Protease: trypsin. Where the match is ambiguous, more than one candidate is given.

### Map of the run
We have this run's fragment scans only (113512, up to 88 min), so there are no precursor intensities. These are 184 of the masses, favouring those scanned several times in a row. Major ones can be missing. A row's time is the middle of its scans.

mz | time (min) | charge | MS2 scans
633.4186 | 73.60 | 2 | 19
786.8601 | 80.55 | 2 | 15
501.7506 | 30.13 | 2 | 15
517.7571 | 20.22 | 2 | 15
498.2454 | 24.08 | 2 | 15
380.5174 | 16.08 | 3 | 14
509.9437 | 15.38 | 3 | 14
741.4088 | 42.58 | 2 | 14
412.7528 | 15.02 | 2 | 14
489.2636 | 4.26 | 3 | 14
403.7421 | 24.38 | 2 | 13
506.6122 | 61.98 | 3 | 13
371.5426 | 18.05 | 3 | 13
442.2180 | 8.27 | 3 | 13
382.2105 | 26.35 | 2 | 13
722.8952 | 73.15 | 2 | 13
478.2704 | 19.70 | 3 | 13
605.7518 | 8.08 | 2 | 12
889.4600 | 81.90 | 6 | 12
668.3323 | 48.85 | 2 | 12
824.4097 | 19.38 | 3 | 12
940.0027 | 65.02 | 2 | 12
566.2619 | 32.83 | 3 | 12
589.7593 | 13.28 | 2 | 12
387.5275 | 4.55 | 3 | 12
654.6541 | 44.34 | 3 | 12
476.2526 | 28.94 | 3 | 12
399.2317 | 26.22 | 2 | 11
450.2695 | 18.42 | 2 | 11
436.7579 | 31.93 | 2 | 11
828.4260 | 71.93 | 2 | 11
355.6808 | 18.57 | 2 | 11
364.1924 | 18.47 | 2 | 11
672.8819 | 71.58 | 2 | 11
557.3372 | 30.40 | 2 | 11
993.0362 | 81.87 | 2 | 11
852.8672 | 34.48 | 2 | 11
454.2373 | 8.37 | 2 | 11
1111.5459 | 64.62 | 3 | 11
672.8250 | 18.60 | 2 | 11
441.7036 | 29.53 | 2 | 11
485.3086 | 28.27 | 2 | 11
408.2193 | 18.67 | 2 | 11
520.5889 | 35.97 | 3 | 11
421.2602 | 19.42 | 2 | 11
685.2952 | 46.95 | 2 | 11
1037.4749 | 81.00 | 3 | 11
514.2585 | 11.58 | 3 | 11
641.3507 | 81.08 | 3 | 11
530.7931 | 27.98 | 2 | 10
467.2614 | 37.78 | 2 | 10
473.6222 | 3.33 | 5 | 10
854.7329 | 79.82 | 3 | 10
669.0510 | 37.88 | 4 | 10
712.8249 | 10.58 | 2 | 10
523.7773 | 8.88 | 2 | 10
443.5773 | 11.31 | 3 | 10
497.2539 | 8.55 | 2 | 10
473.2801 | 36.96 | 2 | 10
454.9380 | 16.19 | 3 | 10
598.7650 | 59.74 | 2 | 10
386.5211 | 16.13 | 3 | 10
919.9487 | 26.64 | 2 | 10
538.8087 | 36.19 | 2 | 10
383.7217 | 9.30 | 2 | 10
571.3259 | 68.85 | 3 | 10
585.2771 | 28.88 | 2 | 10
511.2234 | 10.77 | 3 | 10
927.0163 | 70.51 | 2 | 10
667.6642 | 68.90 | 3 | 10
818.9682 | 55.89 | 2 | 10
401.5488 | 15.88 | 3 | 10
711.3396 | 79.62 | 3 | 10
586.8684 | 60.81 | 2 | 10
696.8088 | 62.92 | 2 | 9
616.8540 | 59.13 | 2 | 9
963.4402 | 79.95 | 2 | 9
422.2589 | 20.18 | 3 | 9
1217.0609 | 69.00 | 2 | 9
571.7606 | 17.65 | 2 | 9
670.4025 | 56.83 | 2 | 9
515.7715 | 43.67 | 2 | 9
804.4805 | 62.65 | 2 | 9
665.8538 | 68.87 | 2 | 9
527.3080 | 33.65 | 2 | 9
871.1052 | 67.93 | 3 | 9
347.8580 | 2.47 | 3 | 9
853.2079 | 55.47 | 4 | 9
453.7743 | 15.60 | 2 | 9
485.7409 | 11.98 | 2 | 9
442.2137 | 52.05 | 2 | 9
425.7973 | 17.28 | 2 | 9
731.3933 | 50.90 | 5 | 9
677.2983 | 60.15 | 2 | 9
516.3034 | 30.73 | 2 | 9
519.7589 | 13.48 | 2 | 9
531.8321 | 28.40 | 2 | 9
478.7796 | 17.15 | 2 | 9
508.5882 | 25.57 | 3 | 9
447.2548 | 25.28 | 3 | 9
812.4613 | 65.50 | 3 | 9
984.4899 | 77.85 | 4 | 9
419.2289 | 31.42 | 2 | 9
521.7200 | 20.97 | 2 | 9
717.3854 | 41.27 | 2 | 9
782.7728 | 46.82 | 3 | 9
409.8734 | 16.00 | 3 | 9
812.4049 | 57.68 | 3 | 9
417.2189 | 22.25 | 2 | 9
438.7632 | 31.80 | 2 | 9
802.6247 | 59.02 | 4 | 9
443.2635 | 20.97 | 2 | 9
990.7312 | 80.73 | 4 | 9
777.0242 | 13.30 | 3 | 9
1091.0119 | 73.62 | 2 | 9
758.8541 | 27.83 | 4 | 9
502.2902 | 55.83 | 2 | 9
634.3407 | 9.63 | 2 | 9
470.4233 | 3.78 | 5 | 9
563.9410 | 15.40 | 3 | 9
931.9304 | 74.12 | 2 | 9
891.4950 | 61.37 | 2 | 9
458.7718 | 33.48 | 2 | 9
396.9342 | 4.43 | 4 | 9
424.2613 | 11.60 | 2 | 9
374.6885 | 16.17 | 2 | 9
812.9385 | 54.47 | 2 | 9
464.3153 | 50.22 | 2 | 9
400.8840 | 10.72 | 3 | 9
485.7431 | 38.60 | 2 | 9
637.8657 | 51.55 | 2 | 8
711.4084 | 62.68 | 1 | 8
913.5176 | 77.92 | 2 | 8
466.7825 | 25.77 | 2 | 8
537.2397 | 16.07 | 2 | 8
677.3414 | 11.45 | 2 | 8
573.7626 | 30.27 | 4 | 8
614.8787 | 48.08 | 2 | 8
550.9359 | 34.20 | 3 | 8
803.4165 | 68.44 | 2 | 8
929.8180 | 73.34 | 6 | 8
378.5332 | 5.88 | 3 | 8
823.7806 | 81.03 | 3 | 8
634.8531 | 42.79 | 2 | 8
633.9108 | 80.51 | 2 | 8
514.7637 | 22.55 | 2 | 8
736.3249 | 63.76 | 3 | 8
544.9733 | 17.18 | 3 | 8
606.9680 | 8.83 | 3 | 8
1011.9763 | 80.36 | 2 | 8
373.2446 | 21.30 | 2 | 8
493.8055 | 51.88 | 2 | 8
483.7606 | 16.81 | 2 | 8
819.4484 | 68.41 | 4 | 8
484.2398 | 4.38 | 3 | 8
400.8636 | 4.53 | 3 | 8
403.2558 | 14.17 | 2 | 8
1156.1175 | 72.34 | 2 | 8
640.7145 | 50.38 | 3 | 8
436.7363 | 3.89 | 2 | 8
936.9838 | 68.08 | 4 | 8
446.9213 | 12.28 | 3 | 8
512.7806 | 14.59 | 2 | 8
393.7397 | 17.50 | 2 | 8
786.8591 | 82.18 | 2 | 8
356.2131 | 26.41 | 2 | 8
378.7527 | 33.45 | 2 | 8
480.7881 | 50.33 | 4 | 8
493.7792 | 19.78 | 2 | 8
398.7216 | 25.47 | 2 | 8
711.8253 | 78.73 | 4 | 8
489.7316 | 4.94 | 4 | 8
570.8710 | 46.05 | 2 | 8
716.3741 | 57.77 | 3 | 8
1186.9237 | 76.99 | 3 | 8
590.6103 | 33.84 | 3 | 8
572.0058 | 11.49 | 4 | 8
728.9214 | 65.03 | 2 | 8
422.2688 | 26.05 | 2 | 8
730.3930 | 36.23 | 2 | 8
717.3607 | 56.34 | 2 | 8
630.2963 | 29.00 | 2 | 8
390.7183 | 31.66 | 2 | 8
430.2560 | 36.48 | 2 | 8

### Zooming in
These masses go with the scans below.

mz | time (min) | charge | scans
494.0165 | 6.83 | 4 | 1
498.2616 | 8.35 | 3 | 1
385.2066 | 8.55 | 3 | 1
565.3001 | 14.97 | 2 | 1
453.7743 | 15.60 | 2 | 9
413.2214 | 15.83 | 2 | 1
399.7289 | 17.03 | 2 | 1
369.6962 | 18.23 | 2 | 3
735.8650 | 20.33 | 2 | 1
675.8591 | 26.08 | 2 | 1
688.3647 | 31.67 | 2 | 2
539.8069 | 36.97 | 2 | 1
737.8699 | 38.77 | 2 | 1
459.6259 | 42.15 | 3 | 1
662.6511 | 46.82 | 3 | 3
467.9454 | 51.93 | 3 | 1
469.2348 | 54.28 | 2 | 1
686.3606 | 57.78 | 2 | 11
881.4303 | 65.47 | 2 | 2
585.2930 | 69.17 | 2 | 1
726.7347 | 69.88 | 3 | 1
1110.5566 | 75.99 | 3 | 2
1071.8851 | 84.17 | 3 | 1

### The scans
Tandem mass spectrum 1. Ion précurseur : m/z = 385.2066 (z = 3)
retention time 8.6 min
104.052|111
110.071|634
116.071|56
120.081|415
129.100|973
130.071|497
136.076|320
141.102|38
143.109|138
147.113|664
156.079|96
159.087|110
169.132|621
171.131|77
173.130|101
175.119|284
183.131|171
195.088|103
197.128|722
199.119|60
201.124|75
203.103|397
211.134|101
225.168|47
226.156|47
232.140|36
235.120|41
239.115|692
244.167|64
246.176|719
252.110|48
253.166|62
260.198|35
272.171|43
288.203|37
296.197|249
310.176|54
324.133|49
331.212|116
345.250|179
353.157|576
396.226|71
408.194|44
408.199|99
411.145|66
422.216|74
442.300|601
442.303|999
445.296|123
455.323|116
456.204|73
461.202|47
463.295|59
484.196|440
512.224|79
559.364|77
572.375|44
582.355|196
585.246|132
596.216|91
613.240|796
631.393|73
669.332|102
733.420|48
Ion assignments: 147.113 -> y1, 345.250 -> y3, 173.130 -> y3^2, 442.303 -> y4, 239.115 -> b2, 353.157 -> b3, 484.196 -> b4, 613.240 -> b5, 596.216 -> b5-NH3, 456.204 -> a4, 585.246 -> a5, 296.197 -> VPV internal, 104.052 -> imm. M, 110.071 -> imm. H
ID: THNMEVPVVK
Match probability: 99%

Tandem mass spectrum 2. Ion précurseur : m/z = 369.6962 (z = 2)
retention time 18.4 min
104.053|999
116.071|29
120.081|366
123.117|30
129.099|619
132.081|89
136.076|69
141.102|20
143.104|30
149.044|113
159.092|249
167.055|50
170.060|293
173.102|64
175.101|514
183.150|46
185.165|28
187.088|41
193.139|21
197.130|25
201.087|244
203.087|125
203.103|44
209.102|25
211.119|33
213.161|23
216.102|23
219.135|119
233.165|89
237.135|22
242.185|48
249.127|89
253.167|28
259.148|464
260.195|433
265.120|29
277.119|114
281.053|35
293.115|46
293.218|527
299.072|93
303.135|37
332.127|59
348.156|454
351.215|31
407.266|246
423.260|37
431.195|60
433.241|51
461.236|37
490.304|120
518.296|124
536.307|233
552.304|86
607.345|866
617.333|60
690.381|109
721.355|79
Ion assignments: 219.135 -> y2, 536.307 -> y5, 607.345 -> y6, 203.087 -> b2, 518.296 -> y5-H2O, 104.053 -> imm. M, 120.081 -> imm. F
ID: MAGFLTV
Match probability: 75%

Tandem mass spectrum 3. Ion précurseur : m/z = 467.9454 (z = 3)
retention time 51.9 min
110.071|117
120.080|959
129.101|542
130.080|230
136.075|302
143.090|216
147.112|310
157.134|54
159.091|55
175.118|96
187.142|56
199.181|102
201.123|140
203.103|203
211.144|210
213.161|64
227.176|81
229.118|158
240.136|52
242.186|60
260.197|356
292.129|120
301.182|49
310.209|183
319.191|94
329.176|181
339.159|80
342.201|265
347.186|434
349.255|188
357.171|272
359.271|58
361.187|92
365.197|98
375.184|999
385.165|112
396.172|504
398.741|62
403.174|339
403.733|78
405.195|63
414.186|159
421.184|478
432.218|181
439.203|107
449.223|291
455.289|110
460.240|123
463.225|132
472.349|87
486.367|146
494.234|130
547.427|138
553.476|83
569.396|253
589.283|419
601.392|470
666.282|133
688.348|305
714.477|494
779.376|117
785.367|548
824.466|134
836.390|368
Ion assignments: 147.112 -> y1, 260.197 -> y2, 187.142 -> y3^2, 486.367 -> y4, 601.392 -> y5, 714.477 -> y6, 460.240 -> b4, 589.283 -> b5, 688.348 -> b6, 129.101 -> y1-H2O, 242.186 -> y2-H2O
ID: KTTEEVLDLILK
Match probability: 99%

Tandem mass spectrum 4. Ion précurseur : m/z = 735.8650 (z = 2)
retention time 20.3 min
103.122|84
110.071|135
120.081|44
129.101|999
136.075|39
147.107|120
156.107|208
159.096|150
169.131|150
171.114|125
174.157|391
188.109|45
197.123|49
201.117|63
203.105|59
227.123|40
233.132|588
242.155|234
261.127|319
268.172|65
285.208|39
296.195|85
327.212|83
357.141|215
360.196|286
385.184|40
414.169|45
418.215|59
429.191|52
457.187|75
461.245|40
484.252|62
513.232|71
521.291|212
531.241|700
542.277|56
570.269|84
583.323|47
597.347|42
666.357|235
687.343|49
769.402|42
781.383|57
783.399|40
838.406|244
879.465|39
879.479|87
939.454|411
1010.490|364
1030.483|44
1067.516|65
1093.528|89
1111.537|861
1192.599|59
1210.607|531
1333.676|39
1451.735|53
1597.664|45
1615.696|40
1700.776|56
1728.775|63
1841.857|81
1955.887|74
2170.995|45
Ion assignments: 666.357 -> y6, 781.383 -> y7, 838.406 -> y8, 939.454 -> y9, 1010.490 -> y10, 1111.537 -> y11, 1210.607 -> y12, 261.127 -> b2, 360.196 -> b3, 461.245 -> b4, 1093.528 -> y11-H2O, 1192.599 -> y12-H2O, 296.195 -> b3-CH4SO, 233.132 -> a2, 120.081 -> imm. F
ID: M[+15.9949]IVTATGDSTFVGR
Match probability: 99%

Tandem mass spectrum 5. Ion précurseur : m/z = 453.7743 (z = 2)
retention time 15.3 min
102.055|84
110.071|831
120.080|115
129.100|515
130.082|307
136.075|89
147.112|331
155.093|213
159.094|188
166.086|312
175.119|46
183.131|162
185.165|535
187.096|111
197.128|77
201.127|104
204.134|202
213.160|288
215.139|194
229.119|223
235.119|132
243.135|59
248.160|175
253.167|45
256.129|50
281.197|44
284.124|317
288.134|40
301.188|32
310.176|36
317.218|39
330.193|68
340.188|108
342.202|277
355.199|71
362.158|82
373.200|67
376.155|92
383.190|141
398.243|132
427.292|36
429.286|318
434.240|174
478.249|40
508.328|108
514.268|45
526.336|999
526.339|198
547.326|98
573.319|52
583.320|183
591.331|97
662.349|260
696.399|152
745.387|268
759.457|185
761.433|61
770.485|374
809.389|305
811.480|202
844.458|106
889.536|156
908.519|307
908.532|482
Ion assignments: 147.112 -> y1, 301.188 -> b3, 429.286 -> b4, 526.336 -> b5, 508.328 -> b5-H2O, 120.080 -> imm. F
ID: TAKKPFSK
Match probability: 60%

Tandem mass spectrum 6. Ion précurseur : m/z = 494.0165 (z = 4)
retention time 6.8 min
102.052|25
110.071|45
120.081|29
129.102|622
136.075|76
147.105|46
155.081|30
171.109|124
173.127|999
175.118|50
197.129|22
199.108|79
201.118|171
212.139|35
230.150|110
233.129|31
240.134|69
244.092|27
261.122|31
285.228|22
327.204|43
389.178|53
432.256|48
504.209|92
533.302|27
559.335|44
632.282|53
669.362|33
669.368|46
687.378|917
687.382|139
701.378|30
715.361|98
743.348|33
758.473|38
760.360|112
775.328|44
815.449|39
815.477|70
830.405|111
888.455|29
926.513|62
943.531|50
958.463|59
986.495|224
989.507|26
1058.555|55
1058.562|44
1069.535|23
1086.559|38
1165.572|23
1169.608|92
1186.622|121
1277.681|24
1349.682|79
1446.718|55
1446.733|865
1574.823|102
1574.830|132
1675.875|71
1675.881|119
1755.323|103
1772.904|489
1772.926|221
Ion assignments: 175.118 -> y1, 432.256 -> y4, 533.302 -> y5, 687.378 -> y7, 815.477 -> y8, 943.531 -> y9, 1058.562 -> y10, 1186.622 -> y11, 1349.682 -> y12, 1446.733 -> y13, 1574.830 -> y14, 1675.875 -> y15, 1772.926 -> y16, 669.368 -> y7-H2O, 926.513 -> y9-NH3, 715.361 -> y13-NH3^2, 173.127 -> a2, 155.081 -> PG internal, 199.108 -> PT internal, 212.139 -> TK-H2O internal, 230.150 -> TK internal, 233.129 -> PY-CO internal, 244.092 -> QD internal, 261.122 -> PY internal, 327.204 -> PTK internal, 504.209 -> PYQD internal, 760.360 -> PYQDQK internal, 136.075 -> imm. Y
ID: SIPTKPYQDQKPGTSGLR
Match probability: 99%

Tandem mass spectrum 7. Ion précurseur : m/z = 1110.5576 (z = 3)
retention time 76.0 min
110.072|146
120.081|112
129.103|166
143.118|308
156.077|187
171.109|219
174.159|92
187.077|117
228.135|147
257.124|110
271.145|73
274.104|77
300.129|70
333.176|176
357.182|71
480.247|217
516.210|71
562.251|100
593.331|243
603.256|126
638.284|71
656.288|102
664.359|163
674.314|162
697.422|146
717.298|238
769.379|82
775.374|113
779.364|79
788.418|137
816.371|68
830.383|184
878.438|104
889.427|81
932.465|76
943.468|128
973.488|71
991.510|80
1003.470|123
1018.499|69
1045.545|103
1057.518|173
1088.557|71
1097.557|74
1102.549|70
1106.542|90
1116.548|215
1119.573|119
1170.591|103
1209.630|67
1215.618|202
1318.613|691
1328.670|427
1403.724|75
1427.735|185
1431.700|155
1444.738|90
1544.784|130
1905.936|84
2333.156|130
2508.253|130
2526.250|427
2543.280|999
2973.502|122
Ion assignments: 156.077 -> y1, 257.124 -> y2, 603.256 -> y5, 717.298 -> y6, 830.383 -> y7, 943.468 -> y8, 1057.518 -> y9, 1170.591 -> y10, 1328.670 -> y12, 1427.735 -> y13, 1905.936 -> y17, 1116.548 -> y19^2, 2333.156 -> y20, 2543.280 -> y22, 2973.502 -> y26, 228.135 -> b3, 357.182 -> b4, 2526.250 -> y22-NH3, 656.288 -> b7-H2O, 769.379 -> b8-H2O, 143.118 -> a2, 274.104 -> GES internal, 775.374 -> PLTYYH internal, 110.072 -> imm. H
ID: AVGESTEIPLTYYHNNIVGTLNLLNSMQTH
Match probability: 99%

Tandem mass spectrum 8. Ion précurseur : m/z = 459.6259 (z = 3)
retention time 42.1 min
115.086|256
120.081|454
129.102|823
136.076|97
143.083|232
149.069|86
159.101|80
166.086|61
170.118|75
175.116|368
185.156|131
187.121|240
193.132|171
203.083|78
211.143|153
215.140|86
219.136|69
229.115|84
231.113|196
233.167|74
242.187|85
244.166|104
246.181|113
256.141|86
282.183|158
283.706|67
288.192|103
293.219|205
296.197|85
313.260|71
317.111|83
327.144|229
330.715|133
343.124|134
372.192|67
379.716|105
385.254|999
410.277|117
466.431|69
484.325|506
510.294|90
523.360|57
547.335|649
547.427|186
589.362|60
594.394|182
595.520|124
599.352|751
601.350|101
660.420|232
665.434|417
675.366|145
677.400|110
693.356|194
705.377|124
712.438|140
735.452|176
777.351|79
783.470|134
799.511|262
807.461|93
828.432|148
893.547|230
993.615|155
Ion assignments: 175.116 -> y1, 385.254 -> y3, 193.132 -> y3^2, 484.325 -> y4, 599.352 -> y5, 712.438 -> y6, 783.470 -> y7, 993.615 -> y9, 143.083 -> b2, 594.394 -> b6, 665.434 -> b7, 893.547 -> b9, 115.086 -> a2, 282.183 -> PIA internal, 410.277 -> ALKP internal, 510.294 -> PIALD internal
ID: AALKPIALDVPLR
Match probability: 99%

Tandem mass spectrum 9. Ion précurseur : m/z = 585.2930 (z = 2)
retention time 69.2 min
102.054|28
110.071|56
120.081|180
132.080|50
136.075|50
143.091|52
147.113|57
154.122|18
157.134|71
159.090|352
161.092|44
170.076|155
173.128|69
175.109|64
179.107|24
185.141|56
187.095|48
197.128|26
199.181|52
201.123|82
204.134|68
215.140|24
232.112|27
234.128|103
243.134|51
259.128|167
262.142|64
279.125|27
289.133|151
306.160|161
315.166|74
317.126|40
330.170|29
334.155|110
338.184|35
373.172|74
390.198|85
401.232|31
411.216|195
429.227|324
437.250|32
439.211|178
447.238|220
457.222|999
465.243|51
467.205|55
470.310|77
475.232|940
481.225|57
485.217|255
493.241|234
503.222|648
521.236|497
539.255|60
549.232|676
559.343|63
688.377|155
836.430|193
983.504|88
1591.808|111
Ion assignments: 147.113 -> y1, 262.142 -> y2, 390.198 -> y3, 836.430 -> y6, 983.504 -> y7, 334.155 -> b2, 481.225 -> b3, 373.172 -> y3-NH3, 306.160 -> a2, 120.081 -> imm. F, 159.090 -> imm. W
ID: WFFWLQDK
Match probability: 99%

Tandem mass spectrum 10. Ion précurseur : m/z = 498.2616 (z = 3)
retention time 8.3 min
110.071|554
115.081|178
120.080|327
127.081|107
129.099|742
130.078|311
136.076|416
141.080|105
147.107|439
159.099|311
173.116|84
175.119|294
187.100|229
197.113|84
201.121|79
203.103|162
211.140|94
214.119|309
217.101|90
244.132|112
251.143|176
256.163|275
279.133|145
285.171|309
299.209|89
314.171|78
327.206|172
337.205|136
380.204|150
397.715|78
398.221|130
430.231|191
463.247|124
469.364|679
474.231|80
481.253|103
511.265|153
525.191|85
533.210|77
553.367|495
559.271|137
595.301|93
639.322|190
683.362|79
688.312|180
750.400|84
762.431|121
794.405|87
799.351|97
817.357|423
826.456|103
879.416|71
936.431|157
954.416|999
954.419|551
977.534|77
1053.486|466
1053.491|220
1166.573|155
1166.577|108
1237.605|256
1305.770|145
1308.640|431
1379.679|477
Ion assignments: 430.231 -> y4, 559.271 -> y5, 688.312 -> y6, 817.357 -> y7, 954.416 -> y8, 1053.486 -> y9, 1166.573 -> y10, 1237.605 -> y11, 1308.640 -> y12, 1379.679 -> y13, 256.163 -> b3, 327.206 -> b4, 799.351 -> y7-H2O, 299.209 -> a4, 214.119 -> AAA internal, 525.191 -> HEEE internal, 110.071 -> imm. H
ID: IAAALVHEEEGPEK
Match probability: 99%

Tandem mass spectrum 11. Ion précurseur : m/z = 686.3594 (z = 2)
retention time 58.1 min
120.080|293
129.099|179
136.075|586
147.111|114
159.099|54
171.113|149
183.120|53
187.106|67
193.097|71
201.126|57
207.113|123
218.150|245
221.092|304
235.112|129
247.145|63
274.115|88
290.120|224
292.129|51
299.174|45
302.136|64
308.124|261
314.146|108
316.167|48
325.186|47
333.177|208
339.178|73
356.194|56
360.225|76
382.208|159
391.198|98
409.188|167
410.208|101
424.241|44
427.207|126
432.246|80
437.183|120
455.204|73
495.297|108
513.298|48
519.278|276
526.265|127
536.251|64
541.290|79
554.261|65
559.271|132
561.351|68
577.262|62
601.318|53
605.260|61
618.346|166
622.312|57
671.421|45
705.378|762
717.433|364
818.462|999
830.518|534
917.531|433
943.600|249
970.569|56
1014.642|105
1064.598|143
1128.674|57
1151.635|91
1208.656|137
Ion assignments: none made
ID: no reliable match

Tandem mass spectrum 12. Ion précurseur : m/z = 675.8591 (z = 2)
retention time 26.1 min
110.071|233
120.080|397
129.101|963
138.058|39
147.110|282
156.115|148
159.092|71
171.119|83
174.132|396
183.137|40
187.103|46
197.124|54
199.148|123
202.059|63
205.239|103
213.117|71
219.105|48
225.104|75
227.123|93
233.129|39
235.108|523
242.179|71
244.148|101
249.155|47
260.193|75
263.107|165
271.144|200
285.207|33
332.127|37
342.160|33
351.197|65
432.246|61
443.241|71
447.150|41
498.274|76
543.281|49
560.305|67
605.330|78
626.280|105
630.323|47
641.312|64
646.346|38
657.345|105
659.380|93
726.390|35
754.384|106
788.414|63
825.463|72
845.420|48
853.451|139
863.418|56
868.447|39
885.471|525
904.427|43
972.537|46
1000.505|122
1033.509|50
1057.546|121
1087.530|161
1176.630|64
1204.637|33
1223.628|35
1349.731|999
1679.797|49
Ion assignments: 147.110 -> y1, 351.197 -> y3, 498.274 -> y4, 641.312 -> b6, 754.384 -> b7, 853.451 -> b8, 1000.505 -> b9, 1057.546 -> b10, 129.101 -> y1-H2O, 726.390 -> a7, 120.080 -> imm. F
ID: RPEGNSIVFGFK
Match probability: 70%

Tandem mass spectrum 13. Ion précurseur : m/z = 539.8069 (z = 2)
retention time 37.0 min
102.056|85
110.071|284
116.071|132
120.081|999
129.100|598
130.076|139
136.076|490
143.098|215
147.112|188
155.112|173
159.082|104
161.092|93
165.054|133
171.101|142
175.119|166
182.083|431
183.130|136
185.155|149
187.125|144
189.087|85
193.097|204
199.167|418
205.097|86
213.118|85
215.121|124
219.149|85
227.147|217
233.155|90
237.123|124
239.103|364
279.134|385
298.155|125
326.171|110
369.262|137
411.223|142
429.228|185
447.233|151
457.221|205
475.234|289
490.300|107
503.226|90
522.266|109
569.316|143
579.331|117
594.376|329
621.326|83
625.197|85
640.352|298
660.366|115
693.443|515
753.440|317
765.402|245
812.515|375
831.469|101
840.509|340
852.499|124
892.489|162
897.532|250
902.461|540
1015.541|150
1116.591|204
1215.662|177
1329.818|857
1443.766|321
Ion assignments: 182.083 -> y1, 239.103 -> y2, 369.262 -> b3, 594.376 -> b5, 693.443 -> b6, 840.509 -> b7, 897.532 -> b8, 812.515 -> a7, 120.081 -> imm. F, 136.076 -> imm. Y
ID: LVRPQVFGY
Match probability: 99%

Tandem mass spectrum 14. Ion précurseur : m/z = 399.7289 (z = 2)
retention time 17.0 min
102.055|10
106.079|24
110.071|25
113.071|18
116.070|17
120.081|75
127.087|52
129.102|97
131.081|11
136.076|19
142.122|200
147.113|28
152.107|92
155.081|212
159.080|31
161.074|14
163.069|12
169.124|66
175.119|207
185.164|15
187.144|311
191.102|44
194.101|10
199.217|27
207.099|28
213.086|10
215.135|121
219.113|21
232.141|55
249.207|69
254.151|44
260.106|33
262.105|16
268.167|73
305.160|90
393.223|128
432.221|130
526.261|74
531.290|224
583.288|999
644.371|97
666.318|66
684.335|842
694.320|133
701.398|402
Ion assignments: 175.119 -> y1, 232.141 -> y2, 432.221 -> y4, 531.290 -> y5, 644.371 -> y6, 701.398 -> y7, 155.081 -> b2, 268.167 -> b3, 127.087 -> a2, 102.055 -> imm. E
ID: PGIVAEGR
Match probability: 99%

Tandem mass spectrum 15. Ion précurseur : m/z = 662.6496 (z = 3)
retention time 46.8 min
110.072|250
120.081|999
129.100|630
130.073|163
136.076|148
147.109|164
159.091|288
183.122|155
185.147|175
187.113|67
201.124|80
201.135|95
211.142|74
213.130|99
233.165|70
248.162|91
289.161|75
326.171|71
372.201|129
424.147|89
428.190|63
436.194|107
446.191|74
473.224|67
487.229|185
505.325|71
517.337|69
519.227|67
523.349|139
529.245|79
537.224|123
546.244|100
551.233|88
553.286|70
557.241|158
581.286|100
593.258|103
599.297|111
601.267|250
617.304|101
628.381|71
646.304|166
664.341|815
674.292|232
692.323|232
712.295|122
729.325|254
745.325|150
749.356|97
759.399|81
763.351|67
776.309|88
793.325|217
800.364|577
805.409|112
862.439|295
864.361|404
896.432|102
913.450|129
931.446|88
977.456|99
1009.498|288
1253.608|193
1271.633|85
Ion assignments: 289.161 -> y3, 436.194 -> y4, 551.233 -> y5, 793.325 -> y7, 864.361 -> y8, 977.456 -> y9, 446.191 -> b4, 593.258 -> b5, 692.323 -> b6, 805.409 -> b7, 862.439 -> b8, 1009.498 -> b9, 372.201 -> y4-CH4SO, 487.229 -> y5-CH4SO, 601.267 -> y6-CH4SO, 729.325 -> y7-CH4SO, 776.309 -> y7-NH3, 800.364 -> y8-CH4SO, 913.450 -> y9-CH4SO, 553.286 -> b10-NH3^2, 120.081 -> imm. F
ID: SDKDFVIGFIAQNDM[+15.9949]GGR
Match probability: 99%

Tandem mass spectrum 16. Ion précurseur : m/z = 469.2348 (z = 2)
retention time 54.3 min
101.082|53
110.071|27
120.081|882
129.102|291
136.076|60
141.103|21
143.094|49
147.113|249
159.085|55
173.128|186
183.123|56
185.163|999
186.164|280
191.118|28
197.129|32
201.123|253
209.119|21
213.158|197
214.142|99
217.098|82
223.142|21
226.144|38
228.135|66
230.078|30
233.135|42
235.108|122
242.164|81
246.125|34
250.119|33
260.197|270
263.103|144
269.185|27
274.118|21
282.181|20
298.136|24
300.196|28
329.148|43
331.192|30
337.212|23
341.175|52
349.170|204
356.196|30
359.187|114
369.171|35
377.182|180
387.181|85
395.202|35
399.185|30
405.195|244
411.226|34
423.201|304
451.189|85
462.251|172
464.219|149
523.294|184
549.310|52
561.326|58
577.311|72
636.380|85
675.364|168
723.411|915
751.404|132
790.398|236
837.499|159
Ion assignments: 147.113 -> y1, 349.170 -> y3, 462.251 -> y4, 561.326 -> y5, 675.364 -> y6, 790.398 -> y7, 263.103 -> b2, 129.102 -> y1-H2O, 387.181 -> y7-NH3^2, 235.108 -> a2, 329.148 -> DNV internal, 120.081 -> imm. F
ID: FDNVISDK
Match probability: 99%

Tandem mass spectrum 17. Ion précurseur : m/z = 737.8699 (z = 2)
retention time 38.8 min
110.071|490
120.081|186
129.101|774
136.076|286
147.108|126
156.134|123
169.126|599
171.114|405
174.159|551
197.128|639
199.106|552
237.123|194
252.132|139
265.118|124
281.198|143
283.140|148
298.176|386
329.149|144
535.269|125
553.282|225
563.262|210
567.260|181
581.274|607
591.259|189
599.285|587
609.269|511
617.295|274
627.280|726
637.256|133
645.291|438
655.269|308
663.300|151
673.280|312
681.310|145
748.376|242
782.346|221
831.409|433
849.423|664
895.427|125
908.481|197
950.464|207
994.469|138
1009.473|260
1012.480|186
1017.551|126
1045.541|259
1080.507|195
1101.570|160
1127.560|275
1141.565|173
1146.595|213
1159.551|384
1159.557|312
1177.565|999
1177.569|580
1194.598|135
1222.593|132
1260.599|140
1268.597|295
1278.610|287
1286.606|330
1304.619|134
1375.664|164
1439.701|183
Ion assignments: 329.149 -> y2, 567.260 -> y4, 782.346 -> y6, 895.427 -> y7, 1009.473 -> y8, 1080.507 -> y9, 1177.565 -> y10, 1278.610 -> y11, 1375.664 -> y12, 197.128 -> b2, 298.176 -> b3, 908.481 -> b9, 1045.541 -> b10, 1146.595 -> b11, 1159.551 -> y10-H2O, 1260.599 -> y11-H2O, 1017.551 -> a10, 283.140 -> PAN internal, 110.071 -> imm. H, 120.081 -> imm. F, 136.076 -> imm. Y
ID: VPTPANITNHTYF
Match probability: 99%

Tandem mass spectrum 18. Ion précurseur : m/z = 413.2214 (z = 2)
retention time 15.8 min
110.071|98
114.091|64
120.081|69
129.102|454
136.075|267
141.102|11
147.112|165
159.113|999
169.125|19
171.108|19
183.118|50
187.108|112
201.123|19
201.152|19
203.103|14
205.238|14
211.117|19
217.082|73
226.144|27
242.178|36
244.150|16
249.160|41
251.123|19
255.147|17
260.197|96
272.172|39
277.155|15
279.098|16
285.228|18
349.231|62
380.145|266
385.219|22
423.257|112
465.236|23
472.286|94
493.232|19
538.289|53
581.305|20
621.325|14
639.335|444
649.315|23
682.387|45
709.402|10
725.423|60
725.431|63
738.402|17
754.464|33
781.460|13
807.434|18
Ion assignments: 147.112 -> y1, 260.197 -> y2, 423.257 -> y3, 538.289 -> y4, 639.335 -> y5, 738.402 -> y6, 187.108 -> b2, 129.102 -> y1-H2O, 621.325 -> y5-H2O, 159.113 -> a2, 201.123 -> VT internal, 217.082 -> TD internal, 249.160 -> YI-CO internal, 277.155 -> YI internal, 279.098 -> DY internal, 380.145 -> TDY internal, 493.232 -> TDYI internal, 136.075 -> imm. Y
ID: SVTDYIK
Match probability: 99%

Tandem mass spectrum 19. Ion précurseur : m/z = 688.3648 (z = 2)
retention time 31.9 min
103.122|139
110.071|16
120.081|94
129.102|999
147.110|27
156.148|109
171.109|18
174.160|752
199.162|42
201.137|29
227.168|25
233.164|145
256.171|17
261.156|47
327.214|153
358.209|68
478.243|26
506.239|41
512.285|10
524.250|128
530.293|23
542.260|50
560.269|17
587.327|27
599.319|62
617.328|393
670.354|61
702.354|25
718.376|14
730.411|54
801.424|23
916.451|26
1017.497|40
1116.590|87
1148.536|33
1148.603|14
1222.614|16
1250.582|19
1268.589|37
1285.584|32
Ion assignments: 587.327 -> y5, 702.354 -> y6, 801.424 -> y7, 916.451 -> y8, 1017.497 -> y9, 1148.536 -> y10
ID: LLMTDVDGNQLR with an M+1 precursor
Match probability: 85%

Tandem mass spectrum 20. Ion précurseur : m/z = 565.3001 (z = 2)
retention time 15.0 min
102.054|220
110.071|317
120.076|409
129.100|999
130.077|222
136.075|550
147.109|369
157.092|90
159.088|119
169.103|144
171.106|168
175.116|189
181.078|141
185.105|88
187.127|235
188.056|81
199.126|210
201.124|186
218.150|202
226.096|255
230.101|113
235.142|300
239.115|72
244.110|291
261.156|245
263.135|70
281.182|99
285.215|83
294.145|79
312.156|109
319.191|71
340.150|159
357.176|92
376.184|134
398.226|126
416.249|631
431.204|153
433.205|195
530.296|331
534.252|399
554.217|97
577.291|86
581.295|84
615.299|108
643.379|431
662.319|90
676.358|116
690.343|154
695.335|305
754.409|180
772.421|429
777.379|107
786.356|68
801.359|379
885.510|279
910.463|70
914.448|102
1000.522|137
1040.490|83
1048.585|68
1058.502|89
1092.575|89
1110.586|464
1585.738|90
Ion assignments: 218.150 -> y2, 416.249 -> y4, 530.296 -> y5, 643.379 -> y6, 772.421 -> y7, 885.510 -> y8, 1000.522 -> y9, 357.176 -> b3, 201.124 -> y2-NH3, 754.409 -> y7-H2O, 340.150 -> b3-NH3, 581.295 -> b5-H2O, 695.335 -> b6-H2O, 102.054 -> imm. E
ID: QDLELNPTAK with an M+1 precursor
Match probability: 99%

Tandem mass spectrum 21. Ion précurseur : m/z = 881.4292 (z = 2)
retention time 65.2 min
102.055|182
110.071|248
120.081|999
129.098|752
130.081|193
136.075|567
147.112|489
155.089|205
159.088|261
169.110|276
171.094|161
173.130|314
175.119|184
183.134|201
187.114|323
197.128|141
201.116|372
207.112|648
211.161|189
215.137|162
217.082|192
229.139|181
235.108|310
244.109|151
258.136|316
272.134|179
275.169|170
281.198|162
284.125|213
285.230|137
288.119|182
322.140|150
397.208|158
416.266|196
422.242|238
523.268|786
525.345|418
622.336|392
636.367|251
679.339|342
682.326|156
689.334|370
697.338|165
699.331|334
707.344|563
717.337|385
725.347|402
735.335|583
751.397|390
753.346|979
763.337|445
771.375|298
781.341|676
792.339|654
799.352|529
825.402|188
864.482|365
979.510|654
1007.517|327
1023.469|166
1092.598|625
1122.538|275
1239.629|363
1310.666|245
Ion assignments: 147.112 -> y1, 275.169 -> y2, 422.242 -> y3, 636.367 -> y5, 751.397 -> y6, 864.482 -> y7, 979.510 -> y8, 1092.598 -> y9, 1239.629 -> y10, 1310.666 -> y11, 235.108 -> b2, 322.140 -> b3, 207.112 -> a2, 288.119 -> SEA internal, 102.055 -> imm. E, 120.081 -> imm. F
ID: SFSEAM[+15.9949]LDLDTLFQK with an M+1 precursor
Match probability: 99%

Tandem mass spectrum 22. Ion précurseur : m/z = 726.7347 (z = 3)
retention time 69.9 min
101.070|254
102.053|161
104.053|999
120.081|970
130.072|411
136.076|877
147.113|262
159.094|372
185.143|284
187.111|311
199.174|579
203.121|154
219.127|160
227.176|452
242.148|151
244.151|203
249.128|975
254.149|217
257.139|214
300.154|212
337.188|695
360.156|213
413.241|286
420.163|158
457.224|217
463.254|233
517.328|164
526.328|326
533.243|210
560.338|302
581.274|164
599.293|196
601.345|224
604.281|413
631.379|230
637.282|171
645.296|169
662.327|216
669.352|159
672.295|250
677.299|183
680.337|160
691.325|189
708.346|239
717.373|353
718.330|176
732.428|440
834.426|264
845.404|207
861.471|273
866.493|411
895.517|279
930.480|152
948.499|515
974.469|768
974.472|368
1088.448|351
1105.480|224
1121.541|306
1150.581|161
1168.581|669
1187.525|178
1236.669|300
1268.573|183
Ion assignments: 147.113 -> y1, 560.338 -> y5, 631.379 -> y6, 732.428 -> y7, 861.471 -> y8, 948.499 -> y9, 1168.581 -> y11, 227.176 -> b2, 526.328 -> b5, 895.517 -> b8, 930.480 -> y9-H2O, 1150.581 -> y11-H2O, 300.154 -> IDA internal, 413.241 -> LIDA internal, 101.070 -> imm. Q, 136.076 -> imm. Y
ID: LLIDALQQIGYSETAATLQK with an M+2 precursor
Match probability: 99%

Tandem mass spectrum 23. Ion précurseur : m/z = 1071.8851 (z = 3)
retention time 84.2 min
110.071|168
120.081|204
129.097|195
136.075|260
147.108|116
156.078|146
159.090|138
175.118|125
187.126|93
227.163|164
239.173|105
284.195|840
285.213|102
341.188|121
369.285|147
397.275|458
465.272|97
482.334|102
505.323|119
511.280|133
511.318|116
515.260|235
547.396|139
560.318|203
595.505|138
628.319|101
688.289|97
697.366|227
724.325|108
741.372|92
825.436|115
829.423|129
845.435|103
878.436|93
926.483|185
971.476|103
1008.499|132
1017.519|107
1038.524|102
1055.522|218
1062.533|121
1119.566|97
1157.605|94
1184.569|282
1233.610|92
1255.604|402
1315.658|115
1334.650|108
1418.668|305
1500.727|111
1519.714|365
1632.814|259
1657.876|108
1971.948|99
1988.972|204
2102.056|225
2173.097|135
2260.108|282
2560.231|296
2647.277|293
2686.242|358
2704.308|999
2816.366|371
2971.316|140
Ion assignments: 175.118 -> y1, 560.318 -> y5, 697.366 -> y6, 825.436 -> y7, 926.483 -> y8, 1055.522 -> y9, 1184.569 -> y10, 1255.604 -> y11, 1418.668 -> y12, 1519.714 -> y13, 1632.814 -> y14, 1988.972 -> y17, 2102.056 -> y18, 2173.097 -> y19, 2260.108 -> y20, 2560.231 -> y23, 2647.277 -> y24, 2704.308 -> y25, 284.195 -> b3, 397.275 -> b4, 1971.948 -> y17-NH3, 2686.242 -> y25-H2O, 369.285 -> a4, 110.071 -> imm. H, 136.075 -> imm. Y
ID: GLILLGSGNESAIQDLLTYAEETQHGNITR
Match probability: 99%

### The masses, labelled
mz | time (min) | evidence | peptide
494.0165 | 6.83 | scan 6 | SIPTKPYQDQKPGTSGLR
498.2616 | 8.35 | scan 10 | IAAALVHEEEGPEK
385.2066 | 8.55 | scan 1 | THNMEVPVVK
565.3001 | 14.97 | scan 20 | QDLELNPTAK with an M+1 precursor
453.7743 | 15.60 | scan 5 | TAKKPFSK (uncertain)
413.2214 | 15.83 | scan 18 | SVTDYIK
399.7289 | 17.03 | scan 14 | PGIVAEGR
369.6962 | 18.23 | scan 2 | MAGFLTV (uncertain)
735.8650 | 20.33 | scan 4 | M[+15.9949]IVTATGDSTFVGR
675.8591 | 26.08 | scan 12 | RPEGNSIVFGFK (uncertain)
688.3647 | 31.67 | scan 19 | LLMTDVDGNQLR with an M+1 precursor
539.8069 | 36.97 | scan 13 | LVRPQVFGY
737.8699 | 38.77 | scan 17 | VPTPANITNHTYF
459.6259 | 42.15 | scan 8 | AALKPIALDVPLR
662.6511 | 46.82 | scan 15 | SDKDFVIGFIAQNDM[+15.9949]GGR
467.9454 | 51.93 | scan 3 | KTTEEVLDLILK
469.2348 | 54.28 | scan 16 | FDNVISDK
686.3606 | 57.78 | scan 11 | no label
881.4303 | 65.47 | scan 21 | SFSEAM[+15.9949]LDLDTLFQK with an M+1 precursor
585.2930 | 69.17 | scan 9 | WFFWLQDK
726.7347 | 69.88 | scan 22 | LLIDALQQIGYSETAATLQK with an M+2 precursor
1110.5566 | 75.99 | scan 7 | AVGESTEIPLTYYHNNIVGTLNLLNSMQTH
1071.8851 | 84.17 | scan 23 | GLILLGSGNESAIQDLLTYAEETQHGNITR